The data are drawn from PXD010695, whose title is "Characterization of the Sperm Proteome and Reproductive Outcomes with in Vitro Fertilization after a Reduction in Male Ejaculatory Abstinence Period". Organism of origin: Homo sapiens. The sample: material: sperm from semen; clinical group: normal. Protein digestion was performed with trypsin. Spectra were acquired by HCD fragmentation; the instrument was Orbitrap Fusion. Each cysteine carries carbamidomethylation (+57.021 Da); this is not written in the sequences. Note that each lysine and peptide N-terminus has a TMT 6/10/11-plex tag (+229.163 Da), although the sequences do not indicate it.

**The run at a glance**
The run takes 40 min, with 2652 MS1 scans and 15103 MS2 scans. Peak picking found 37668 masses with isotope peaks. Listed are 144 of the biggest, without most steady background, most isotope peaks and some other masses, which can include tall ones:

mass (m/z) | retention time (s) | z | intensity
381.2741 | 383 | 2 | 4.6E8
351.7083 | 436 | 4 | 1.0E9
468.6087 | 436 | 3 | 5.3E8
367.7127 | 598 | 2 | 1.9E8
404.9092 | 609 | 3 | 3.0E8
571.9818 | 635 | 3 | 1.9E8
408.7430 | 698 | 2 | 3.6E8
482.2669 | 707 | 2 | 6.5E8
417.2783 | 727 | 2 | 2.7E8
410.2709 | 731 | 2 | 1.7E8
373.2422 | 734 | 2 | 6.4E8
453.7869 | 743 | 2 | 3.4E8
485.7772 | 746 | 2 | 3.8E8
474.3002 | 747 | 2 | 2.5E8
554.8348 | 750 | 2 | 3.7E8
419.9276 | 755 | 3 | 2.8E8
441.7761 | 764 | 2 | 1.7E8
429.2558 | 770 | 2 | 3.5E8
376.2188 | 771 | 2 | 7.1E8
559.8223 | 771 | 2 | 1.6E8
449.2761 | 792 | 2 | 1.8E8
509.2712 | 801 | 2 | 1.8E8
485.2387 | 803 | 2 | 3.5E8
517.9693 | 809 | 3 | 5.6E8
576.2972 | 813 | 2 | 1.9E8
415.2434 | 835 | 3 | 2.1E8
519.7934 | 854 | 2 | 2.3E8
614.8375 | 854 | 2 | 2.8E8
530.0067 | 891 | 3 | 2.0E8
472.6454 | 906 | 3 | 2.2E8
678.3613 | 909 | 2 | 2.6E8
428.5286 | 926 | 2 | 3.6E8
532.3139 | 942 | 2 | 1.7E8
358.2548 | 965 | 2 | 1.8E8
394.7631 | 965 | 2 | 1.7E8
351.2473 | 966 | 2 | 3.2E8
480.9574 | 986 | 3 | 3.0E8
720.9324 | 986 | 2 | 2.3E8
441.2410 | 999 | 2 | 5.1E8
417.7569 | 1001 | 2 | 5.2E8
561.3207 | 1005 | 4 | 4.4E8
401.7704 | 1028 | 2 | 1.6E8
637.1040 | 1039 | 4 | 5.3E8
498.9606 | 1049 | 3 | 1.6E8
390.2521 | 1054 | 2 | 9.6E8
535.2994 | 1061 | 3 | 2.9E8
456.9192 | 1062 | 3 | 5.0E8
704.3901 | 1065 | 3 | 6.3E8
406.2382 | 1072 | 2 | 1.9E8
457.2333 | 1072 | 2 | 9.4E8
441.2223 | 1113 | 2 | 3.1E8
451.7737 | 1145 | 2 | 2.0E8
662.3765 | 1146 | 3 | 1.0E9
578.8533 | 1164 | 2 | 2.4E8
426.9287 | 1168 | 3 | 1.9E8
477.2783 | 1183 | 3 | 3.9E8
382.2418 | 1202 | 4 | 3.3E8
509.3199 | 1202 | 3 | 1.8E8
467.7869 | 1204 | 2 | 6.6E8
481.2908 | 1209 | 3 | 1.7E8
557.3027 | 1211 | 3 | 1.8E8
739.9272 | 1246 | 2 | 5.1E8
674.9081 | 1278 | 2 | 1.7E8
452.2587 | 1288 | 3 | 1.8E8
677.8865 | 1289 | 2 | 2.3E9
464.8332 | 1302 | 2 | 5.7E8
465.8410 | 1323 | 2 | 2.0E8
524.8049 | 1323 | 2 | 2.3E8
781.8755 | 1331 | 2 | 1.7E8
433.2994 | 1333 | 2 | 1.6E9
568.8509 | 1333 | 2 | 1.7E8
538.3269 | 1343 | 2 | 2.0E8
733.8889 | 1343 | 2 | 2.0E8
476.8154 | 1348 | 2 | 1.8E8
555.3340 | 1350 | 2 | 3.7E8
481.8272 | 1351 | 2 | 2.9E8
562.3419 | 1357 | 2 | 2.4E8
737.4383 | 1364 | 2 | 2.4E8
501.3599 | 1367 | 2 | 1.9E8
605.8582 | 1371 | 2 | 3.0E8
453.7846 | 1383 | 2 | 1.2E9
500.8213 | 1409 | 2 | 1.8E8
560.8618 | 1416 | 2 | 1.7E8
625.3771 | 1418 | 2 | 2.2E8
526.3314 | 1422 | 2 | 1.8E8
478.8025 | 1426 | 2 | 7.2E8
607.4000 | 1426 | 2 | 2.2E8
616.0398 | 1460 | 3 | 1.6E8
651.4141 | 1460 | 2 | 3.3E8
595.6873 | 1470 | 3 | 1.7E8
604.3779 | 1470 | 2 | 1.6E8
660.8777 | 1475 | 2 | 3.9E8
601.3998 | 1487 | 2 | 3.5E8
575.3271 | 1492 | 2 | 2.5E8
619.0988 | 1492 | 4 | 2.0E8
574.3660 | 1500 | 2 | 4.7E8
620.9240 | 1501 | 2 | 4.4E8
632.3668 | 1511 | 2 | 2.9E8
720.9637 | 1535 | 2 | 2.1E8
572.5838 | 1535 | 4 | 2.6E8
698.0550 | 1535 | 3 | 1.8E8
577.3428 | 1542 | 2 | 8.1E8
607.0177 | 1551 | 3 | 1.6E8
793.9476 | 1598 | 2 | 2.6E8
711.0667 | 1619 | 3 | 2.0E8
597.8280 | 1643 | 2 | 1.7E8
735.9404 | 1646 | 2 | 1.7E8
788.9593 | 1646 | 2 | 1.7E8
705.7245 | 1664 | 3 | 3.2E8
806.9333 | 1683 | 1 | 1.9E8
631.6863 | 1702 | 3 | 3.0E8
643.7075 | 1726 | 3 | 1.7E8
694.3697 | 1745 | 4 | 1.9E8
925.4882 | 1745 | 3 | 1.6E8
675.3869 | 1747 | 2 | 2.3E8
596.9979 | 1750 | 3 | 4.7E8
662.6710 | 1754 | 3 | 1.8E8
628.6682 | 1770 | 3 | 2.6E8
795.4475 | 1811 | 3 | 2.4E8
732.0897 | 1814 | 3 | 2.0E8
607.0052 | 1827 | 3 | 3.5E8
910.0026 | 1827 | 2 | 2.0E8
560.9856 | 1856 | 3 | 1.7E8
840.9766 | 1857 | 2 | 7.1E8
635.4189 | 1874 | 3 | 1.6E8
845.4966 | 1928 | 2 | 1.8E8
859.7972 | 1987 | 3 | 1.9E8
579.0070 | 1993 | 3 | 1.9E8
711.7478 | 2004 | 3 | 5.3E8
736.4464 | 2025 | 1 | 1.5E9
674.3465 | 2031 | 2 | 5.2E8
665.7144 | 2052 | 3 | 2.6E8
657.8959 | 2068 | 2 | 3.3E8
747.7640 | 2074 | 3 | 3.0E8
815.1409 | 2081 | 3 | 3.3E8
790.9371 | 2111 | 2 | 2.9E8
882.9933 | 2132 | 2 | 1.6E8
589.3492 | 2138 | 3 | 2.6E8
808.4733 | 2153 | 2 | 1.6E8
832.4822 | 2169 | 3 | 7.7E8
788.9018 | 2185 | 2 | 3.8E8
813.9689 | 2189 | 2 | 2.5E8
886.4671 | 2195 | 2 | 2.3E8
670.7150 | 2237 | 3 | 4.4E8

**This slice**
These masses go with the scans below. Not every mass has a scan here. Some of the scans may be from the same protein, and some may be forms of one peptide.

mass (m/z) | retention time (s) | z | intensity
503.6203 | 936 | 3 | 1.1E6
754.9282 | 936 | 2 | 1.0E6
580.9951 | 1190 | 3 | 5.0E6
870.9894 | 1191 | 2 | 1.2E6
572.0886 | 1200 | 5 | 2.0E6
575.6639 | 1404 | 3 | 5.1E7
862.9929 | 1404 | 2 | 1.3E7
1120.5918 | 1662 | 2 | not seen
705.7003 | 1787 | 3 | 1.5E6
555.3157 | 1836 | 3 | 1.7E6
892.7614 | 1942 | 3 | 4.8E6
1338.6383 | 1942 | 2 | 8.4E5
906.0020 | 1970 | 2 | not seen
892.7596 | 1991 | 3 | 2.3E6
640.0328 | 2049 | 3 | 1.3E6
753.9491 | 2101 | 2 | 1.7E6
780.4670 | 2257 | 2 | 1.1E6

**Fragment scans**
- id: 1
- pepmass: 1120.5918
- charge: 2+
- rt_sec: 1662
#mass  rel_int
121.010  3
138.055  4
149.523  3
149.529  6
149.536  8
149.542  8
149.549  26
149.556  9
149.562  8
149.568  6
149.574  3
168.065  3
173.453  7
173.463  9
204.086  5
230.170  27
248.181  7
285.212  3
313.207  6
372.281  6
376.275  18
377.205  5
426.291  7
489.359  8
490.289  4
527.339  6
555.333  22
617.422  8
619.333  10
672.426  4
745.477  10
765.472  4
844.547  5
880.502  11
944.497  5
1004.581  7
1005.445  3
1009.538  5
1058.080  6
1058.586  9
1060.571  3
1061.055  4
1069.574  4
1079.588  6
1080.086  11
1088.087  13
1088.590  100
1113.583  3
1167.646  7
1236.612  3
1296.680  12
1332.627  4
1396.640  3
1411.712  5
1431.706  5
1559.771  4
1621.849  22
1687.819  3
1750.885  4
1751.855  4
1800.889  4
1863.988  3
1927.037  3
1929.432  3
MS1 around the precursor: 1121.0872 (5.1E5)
Sequence: M[Oxidation]IEPIDEYCVQQLK
Conf.: near certain
Could also be: n/a
Labelled peaks: 1088.590 = prec-CH4SO++; 230.170 = whole tag; 1621.849 = y11; 555.333 = b3-CH4SO; 376.275 = y1; 1296.680 = y8; 880.502 = b6-CH4SO; 745.477 = y4; 619.333 = b3; 489.359 = y2; 617.422 = y3; 426.291 = b2-CH4SO; 1004.581 = y6; 1167.646 = y7; 944.497 = b6; 844.547 = y5; 1009.538 = b7-CH4SO; 1411.712 = y9; 377.205 = b1; 1431.706 = b10-CH4SO; 1559.771 = b11-CH4SO; 1750.885 = y12; 490.289 = b2; 765.472 = b5-CH4SO; 1687.819 = b12-CH4SO; 1236.612 = b8; 1863.988 = y13; 1396.640 = b9

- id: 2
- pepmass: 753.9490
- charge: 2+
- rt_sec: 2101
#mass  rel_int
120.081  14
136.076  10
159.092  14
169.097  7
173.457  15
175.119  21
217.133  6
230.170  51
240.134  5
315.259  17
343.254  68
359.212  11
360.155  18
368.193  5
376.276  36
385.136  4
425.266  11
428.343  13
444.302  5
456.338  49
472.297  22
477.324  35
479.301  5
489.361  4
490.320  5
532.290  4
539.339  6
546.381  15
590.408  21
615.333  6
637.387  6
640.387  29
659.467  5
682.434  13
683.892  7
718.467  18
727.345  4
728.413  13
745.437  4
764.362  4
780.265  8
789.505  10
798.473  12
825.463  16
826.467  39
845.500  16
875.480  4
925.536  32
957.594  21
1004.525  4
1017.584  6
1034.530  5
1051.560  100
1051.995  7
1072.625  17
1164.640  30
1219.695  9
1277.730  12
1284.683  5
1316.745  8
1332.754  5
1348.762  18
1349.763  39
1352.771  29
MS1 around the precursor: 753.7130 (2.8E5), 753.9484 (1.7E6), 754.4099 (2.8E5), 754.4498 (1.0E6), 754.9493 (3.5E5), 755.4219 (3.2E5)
Sequence: LIPEYLNFIR
Conf.: near certain
Could also be: n/a
Labelled peaks: 1051.560 = y8; 343.254 = b1; 230.170 = whole tag; 456.338 = b2; 1164.640 = y9; 175.119 = y1; 315.259 = a1; 1072.625 = b7; 845.500 = b5; 825.463 = y6; 120.081 = imm(F); 682.434 = b4; 428.343 = a2; 136.076 = imm(Y); 1219.695 = b8; 1034.530 = y8-NH3; 532.290 = y4-NH3; 764.362 = int. PEYLNF; 745.437 = prec-NH3++

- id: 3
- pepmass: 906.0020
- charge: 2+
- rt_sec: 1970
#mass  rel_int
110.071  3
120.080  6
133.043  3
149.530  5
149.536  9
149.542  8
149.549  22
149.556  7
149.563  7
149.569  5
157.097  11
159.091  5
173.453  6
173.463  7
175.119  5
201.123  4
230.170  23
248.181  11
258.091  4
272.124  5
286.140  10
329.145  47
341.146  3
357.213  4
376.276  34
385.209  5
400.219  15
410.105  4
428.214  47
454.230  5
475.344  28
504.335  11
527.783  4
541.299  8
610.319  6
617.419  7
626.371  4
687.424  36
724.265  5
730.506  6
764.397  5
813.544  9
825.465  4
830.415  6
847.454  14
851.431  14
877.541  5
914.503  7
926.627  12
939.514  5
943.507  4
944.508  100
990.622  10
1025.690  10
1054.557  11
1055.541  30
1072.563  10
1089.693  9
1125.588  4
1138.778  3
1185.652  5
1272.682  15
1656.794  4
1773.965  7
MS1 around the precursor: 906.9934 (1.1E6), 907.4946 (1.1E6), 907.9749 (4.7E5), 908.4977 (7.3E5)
Sequence: no peptide assigned

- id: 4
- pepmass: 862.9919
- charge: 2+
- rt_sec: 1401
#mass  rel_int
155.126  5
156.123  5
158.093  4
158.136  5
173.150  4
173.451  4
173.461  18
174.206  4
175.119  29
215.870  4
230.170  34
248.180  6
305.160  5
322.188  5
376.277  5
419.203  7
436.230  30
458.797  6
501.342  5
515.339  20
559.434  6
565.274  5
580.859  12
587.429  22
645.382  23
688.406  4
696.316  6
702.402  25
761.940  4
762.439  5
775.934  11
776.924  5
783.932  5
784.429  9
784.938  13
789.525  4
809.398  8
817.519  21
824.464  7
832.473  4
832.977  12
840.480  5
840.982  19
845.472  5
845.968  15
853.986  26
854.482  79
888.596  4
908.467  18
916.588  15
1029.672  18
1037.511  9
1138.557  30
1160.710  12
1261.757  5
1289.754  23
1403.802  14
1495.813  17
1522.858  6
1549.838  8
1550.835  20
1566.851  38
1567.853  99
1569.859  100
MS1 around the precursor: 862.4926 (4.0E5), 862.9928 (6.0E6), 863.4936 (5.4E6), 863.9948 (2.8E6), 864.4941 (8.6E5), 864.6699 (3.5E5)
Sequence: KTEVLMENFR
Conf.: near certain
Could also be: n/a
Labelled peaks: 854.482 = prec-NH3++; 230.170 = whole tag; 1138.557 = y9; 436.230 = y3; 175.119 = y1; 853.986 = prec-H2O++; 702.402 = b8++; 1289.754 = b7; 645.382 = b7++; 587.429 = b1; 817.519 = b3; 515.339 = b5++; 908.467 = y7; 1029.672 = b5; 916.588 = b4; 1403.802 = b8; 1160.710 = b6; 580.859 = b6++; 775.934 = b9++; 1037.511 = y8; 809.398 = y6; 419.203 = y3-NH3; 696.316 = y5; 559.434 = a1; 322.188 = y2; 565.274 = y4; 305.160 = y2-NH3; 1261.757 = a7; 789.525 = a3; 158.093 = y1-NH3; 888.596 = a4

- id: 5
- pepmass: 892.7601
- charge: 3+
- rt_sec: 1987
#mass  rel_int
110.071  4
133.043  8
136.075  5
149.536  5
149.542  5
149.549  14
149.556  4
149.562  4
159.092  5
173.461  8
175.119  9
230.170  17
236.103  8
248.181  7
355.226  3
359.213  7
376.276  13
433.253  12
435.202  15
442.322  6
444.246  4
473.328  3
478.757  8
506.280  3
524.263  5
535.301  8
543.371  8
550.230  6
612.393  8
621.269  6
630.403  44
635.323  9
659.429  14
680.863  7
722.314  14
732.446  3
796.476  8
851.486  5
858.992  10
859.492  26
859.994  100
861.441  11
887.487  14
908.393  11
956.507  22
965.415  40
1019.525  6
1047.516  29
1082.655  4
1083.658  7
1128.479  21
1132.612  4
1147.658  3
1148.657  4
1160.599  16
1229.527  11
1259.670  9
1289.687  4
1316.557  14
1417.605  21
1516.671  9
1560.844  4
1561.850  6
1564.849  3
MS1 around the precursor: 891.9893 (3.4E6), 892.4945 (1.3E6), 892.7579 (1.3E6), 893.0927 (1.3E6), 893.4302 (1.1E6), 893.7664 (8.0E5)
Sequence: LVTSPCCIVTSTYGWTAN[Deamidated]MER
Conf.: near certain
Could also be: n/a
Labelled peaks: 630.403 = b4; 965.415 = y8; 1047.516 = b7; 859.492 = a6; 1128.479 = y9; 1417.605 = y12; 230.170 = whole tag; 1160.599 = b8; 435.202 = y3; 1316.557 = y11; 887.487 = b6; 722.314 = y6; 908.393 = y7; 1229.527 = y10; 1516.671 = y13; 1259.670 = b9; 175.119 = y1; 133.043 = imm(C(cam)); 543.371 = b3; 612.393 = b4-H2O; 621.269 = y5; 550.230 = y4; 1019.525 = a7; 442.322 = b2; 159.092 = imm(W); 136.075 = imm(Y); 1132.612 = a8

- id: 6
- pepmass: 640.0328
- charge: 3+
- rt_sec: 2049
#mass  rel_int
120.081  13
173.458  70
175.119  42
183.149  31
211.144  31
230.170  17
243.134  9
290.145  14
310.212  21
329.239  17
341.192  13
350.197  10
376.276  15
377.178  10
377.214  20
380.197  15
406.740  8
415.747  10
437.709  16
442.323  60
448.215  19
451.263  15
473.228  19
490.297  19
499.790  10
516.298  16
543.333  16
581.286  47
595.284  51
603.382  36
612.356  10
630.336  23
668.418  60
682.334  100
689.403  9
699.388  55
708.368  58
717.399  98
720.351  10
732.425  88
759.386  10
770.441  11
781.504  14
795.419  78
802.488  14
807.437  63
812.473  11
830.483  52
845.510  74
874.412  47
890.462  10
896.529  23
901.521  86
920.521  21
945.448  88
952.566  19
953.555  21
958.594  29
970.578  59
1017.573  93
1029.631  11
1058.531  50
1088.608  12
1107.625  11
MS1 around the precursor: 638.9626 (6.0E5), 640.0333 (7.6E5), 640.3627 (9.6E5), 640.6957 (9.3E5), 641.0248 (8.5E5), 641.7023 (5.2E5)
Sequence: ALESSIAPIVIFASN[Deamidated]R
Conf.: near certain
Could also be: n/a
Labelled peaks: 717.399 = b5; 1017.573 = y9; 901.521 = b7; 807.437 = y7; 708.368 = y6; 699.388 = b5-H2O; 830.483 = b6; 595.284 = y5; 175.119 = y1; 920.521 = y8; 310.212 = int. PIV; 448.215 = y4; 230.170 = whole tag; 543.333 = b3; 290.145 = y2; 802.488 = a6; 120.081 = imm(F); 1088.608 = y10; 812.473 = b6-H2O; 377.178 = y3; 612.356 = b4-H2O; 689.403 = a5

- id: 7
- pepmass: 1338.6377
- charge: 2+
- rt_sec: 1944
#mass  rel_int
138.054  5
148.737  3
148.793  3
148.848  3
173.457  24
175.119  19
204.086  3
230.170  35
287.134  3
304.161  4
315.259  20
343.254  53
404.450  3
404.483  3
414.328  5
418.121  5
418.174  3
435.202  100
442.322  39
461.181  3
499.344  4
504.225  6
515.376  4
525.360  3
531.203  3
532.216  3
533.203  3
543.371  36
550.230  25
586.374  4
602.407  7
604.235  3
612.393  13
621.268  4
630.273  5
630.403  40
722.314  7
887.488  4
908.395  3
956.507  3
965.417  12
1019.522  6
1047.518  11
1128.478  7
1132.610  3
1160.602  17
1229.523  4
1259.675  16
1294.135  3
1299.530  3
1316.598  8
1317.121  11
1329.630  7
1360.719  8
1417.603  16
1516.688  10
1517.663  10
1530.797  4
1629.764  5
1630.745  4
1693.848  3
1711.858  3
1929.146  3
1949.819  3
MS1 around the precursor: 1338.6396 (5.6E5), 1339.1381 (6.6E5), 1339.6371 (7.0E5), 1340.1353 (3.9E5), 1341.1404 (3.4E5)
Same neutral mass as scan 5, at another charge. Recurring here: that scan's y5, y6, y7, y8, y9, y10, y12 and y13.
Sequence: LVTSPCCIVTSTYGWTAN[Deamidated]MER
Conf.: near certain
Could also be: n/a
Labelled peaks: 435.202 = y3; 343.254 = b1; 630.403 = b4; 442.322 = b2; 543.371 = b3; 230.170 = whole tag; 550.230 = y4; 315.259 = a1; 175.119 = y1; 1160.602 = b8; 1417.603 = y12; 1259.675 = b9; 612.393 = b4-H2O; 965.417 = y8; 1047.518 = b7; 1516.688 = y13; 1360.719 = b10; 1128.478 = y9; 722.314 = y6; 1329.630 = prec-H2O++; 602.407 = a4; 1019.522 = a7; 414.328 = a2; 1629.764 = y14; 418.121 = int. PCC; 630.273 = int. PCCIV; 515.376 = a3; 1229.523 = y10; 1530.797 = b12-H2O; 304.161 = y2; 887.488 = b6; 621.268 = y5; 533.203 = y4-NH3; 1299.530 = y11-NH3; 1132.610 = a8; 418.174 = y3-NH3; 1711.858 = b13; 908.395 = y7; 1693.848 = b13-H2O; 604.235 = y5-NH3; 525.360 = b3-H2O; 532.216 = y4-H2O; 287.134 = y2-NH3; 1949.819 = y16; 531.203 = int. PCCI

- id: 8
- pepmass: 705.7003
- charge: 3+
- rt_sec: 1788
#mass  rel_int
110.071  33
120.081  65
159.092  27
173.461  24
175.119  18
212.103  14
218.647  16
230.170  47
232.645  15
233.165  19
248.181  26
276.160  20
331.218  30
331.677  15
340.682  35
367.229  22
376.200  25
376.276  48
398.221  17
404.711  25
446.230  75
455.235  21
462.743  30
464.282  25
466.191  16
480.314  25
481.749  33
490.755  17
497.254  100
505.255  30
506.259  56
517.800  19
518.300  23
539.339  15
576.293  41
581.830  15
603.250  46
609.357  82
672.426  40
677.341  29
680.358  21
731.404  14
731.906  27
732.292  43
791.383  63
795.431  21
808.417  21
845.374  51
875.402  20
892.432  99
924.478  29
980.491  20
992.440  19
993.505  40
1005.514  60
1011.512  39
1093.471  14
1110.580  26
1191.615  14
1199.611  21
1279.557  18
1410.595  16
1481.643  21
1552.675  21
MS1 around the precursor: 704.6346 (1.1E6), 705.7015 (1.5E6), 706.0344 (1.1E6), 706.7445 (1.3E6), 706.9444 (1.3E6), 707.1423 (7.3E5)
Sequence: HIEWESVLTNTAGCLR
Conf.: near certain
Could also be: n/a
Labelled peaks: 497.254 = b6-H2O++; 892.432 = y8; 609.357 = b3; 791.383 = y7; 1005.514 = y9; 506.259 = b6++; 230.170 = whole tag; 576.293 = y5; 993.505 = b6-H2O; 1011.512 = b6; 110.071 = imm(H); 462.743 = b5++; 505.255 = y4; 677.341 = y6; 924.478 = b5; 159.092 = imm(W); 1110.580 = b7; 480.314 = b2; 367.229 = b1; 795.431 = b4; 875.402 = y8-NH3; 175.119 = y1; 398.221 = b4++; 1191.615 = y11

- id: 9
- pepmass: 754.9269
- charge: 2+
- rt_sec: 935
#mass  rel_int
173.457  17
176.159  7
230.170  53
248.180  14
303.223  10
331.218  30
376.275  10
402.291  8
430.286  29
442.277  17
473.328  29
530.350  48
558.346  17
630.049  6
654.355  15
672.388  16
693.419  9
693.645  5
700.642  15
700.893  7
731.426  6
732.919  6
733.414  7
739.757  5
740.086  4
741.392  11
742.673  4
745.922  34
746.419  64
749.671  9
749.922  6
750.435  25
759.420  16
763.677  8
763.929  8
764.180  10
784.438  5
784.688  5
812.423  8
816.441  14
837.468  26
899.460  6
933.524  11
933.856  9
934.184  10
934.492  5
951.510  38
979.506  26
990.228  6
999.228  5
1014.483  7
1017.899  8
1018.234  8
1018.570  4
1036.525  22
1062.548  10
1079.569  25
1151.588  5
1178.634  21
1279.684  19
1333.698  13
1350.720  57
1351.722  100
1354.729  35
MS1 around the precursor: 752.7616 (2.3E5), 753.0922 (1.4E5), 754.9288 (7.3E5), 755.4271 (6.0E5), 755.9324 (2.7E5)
Sequence: TVQNSGYGPK
Conf.: near certain
Could also be: n/a
Labelled peaks: 746.419 = prec-NH3++; 230.170 = whole tag; 530.350 = y3; 951.510 = y7; 745.922 = prec-H2O++; 331.218 = b1; 473.328 = y2; 430.286 = b2; 837.468 = y6; 979.506 = b7; 750.435 = y5; 1079.569 = y8; 1036.525 = b8; 1178.634 = y9; 558.346 = b3; 759.420 = b5; 672.388 = b4; 816.441 = b6; 303.223 = a1; 1062.548 = y8-NH3; 376.275 = y1; 693.419 = y4; 402.291 = a2; 733.414 = y5-NH3; 731.426 = a5

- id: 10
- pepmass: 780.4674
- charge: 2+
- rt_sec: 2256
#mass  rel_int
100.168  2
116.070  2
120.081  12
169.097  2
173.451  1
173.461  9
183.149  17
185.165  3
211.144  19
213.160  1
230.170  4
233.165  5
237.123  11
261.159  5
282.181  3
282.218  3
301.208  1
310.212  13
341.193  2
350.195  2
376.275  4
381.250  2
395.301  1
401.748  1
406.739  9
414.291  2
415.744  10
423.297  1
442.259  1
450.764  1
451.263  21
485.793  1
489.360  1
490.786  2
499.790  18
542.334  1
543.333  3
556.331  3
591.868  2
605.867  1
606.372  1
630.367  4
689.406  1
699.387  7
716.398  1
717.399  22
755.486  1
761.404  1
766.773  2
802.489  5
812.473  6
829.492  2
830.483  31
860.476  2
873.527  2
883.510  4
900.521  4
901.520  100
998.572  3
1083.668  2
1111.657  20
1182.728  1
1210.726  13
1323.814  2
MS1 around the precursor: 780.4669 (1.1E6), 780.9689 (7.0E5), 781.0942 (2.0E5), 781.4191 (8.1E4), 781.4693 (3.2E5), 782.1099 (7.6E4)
Compared with scan 6, this peptide measures about 358.16 Da lighter. Recurring here: scan 6's b3, b5, b6 and b7. Shifted by that mass: scan 6's y5 to 237.123 (y2 here).
Sequence: ALESSIAPIVIFA
Conf.: near certain
Could also be: n/a
Labelled peaks: 901.520 = b7; 830.483 = b6; 717.399 = b5; 1111.657 = b9; 211.144 = int. PI; 183.149 = int. PI-CO; 310.212 = int. PIV; 1210.726 = b10; 120.081 = imm(F); 237.123 = y2; 699.387 = b5-H2O; 812.473 = b6-H2O; 261.159 = int. IF; 802.489 = a6; 233.165 = int. IF-CO; 630.367 = b4; 883.510 = b7-H2O; 230.170 = whole tag; 998.572 = b8; 543.333 = b3; 282.181 = int. IAP; 185.165 = int. IV-CO; 414.291 = b2; 1083.668 = a9; 873.527 = a7; 1323.814 = b11; 169.097 = int. AP; 381.250 = int. APIV; 689.406 = a5; 301.208 = b1; 213.160 = int. IV; 1182.728 = a10; 423.297 = int. PIVI

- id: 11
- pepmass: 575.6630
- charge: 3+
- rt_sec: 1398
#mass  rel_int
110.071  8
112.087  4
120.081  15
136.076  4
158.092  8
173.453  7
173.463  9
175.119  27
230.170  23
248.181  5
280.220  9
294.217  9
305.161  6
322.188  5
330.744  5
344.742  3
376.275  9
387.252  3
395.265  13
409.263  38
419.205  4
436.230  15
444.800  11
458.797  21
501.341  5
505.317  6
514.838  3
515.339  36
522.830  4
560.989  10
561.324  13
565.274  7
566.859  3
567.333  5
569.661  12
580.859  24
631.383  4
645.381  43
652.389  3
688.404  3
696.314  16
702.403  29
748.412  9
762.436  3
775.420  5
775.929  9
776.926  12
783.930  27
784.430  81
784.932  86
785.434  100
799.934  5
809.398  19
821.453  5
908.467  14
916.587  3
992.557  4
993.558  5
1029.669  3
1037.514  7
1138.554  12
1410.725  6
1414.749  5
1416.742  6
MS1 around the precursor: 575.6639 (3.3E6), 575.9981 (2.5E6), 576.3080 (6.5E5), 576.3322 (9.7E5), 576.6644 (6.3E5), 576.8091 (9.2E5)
The same neutral mass as scan 4, at another charge and at about the same time. Shared peaks include that scan's y2, y3, y4, y5, y6, y7, y8 and y9.
Sequence: KTEVLMENFR
Conf.: near certain
Could also be: n/a
Labelled peaks: 645.381 = b7++; 409.263 = b3++; 515.339 = b5++; 702.403 = b8++; 175.119 = y1; 580.859 = b6++; 230.170 = whole tag; 458.797 = b4++; 809.398 = y6; 696.314 = y5; 120.081 = imm(F); 436.230 = y3; 908.467 = y7; 569.661 = prec-H2O+++; 1138.554 = y9; 294.217 = b1++; 775.929 = b9++; 158.092 = y1-NH3; 565.274 = y4; 1037.514 = y8; 305.161 = y2-NH3; 322.188 = y2; 419.205 = y3-NH3; 112.087 = imm(R-NH3); 1029.669 = b5; 344.742 = b2++; 916.587 = b4

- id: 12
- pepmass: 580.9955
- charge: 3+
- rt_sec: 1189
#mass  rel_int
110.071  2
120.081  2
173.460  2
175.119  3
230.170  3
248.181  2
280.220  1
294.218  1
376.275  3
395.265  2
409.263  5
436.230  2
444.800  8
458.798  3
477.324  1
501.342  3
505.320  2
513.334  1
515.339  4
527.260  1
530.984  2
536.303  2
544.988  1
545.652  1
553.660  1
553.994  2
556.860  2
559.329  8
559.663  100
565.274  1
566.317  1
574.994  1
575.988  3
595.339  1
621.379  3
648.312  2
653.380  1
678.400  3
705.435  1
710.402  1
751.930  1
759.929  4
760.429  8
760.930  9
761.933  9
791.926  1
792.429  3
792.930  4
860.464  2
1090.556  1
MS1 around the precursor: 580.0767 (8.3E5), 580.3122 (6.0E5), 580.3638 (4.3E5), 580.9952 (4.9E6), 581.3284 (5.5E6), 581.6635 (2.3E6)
Against scan 4, this peptide measures about 16.00 Da heavier. The peaks in common include scan 4's b5++, y1, y3 and y4. Shifted by that mass, divided by the ion's charge: scan 4's b7++ to 653.380, b8++ to 710.402.
Sequence: KTEVLM[Oxidation]ENFR
Conf.: very likely
Could also be: n/a
Labelled peaks: 559.663 = prec-CH4SO+++; 409.263 = b3++; 515.339 = b5++; 230.170 = whole tag; 458.798 = b4++; 175.119 = y1; 648.312 = y5-CH4SO; 436.230 = y3; 860.464 = y7-CH4SO; 120.081 = imm(F); 710.402 = b8++; 574.994 = prec-H2O+++; 294.218 = b1++; 527.260 = y8++; 653.380 = b7++; 1090.556 = y9-CH4SO; 565.274 = y4

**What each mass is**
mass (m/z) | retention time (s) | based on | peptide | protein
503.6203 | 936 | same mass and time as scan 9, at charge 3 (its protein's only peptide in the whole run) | TVQNSGYGPK | MYCBP2 (rests on one peptide)
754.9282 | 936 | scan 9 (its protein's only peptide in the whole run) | TVQNSGYGPK | MYCBP2 (rests on one peptide)
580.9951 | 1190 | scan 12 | KTEVLM[Oxidation]ENFR | RUVBL1
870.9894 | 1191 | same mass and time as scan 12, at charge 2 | KTEVLM[Oxidation]ENFR | RUVBL1
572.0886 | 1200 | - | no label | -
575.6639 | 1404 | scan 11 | KTEVLMENFR | RUVBL1
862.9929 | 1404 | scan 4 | KTEVLMENFR | RUVBL1
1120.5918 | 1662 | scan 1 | M[Oxidation]IEPIDEYCVQQLK | HSP90AA1
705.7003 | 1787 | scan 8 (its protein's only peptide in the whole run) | HIEWESVLTNTAGCLR | CTNND1 (rests on one peptide)
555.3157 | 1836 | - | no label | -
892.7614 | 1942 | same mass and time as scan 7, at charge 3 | LVTSPCCIVTSTYGWTAN[Deamidated]MER | HSP90AA1
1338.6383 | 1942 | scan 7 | LVTSPCCIVTSTYGWTAN[Deamidated]MER | HSP90AA1
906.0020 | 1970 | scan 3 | no label | -
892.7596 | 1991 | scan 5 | LVTSPCCIVTSTYGWTAN[Deamidated]MER | HSP90AA1
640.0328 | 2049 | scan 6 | ALESSIAPIVIFASN[Deamidated]R | RUVBL1
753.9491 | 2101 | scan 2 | LIPEYLNFIR | HSP90AA1 (or a close relative)
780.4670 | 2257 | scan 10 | ALESSIAPIVIFA | RUVBL1

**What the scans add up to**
- Scans 1, 2, 5 and 7: 3 peptides of Heat shock protein HSP 90-alpha (HSP90AA1, P07900). These scans cover residues 377-386, 521-534 and 592-612 of its 732 residues. 1 of the peptides could also come from a close relative.
- Scans 4, 6, 10, 11 and 12: 3 peptides of RuvB-like 1 (RUVBL1, Q9Y265). These scans cover residues 108-117 and 318-333 of its 456 residues.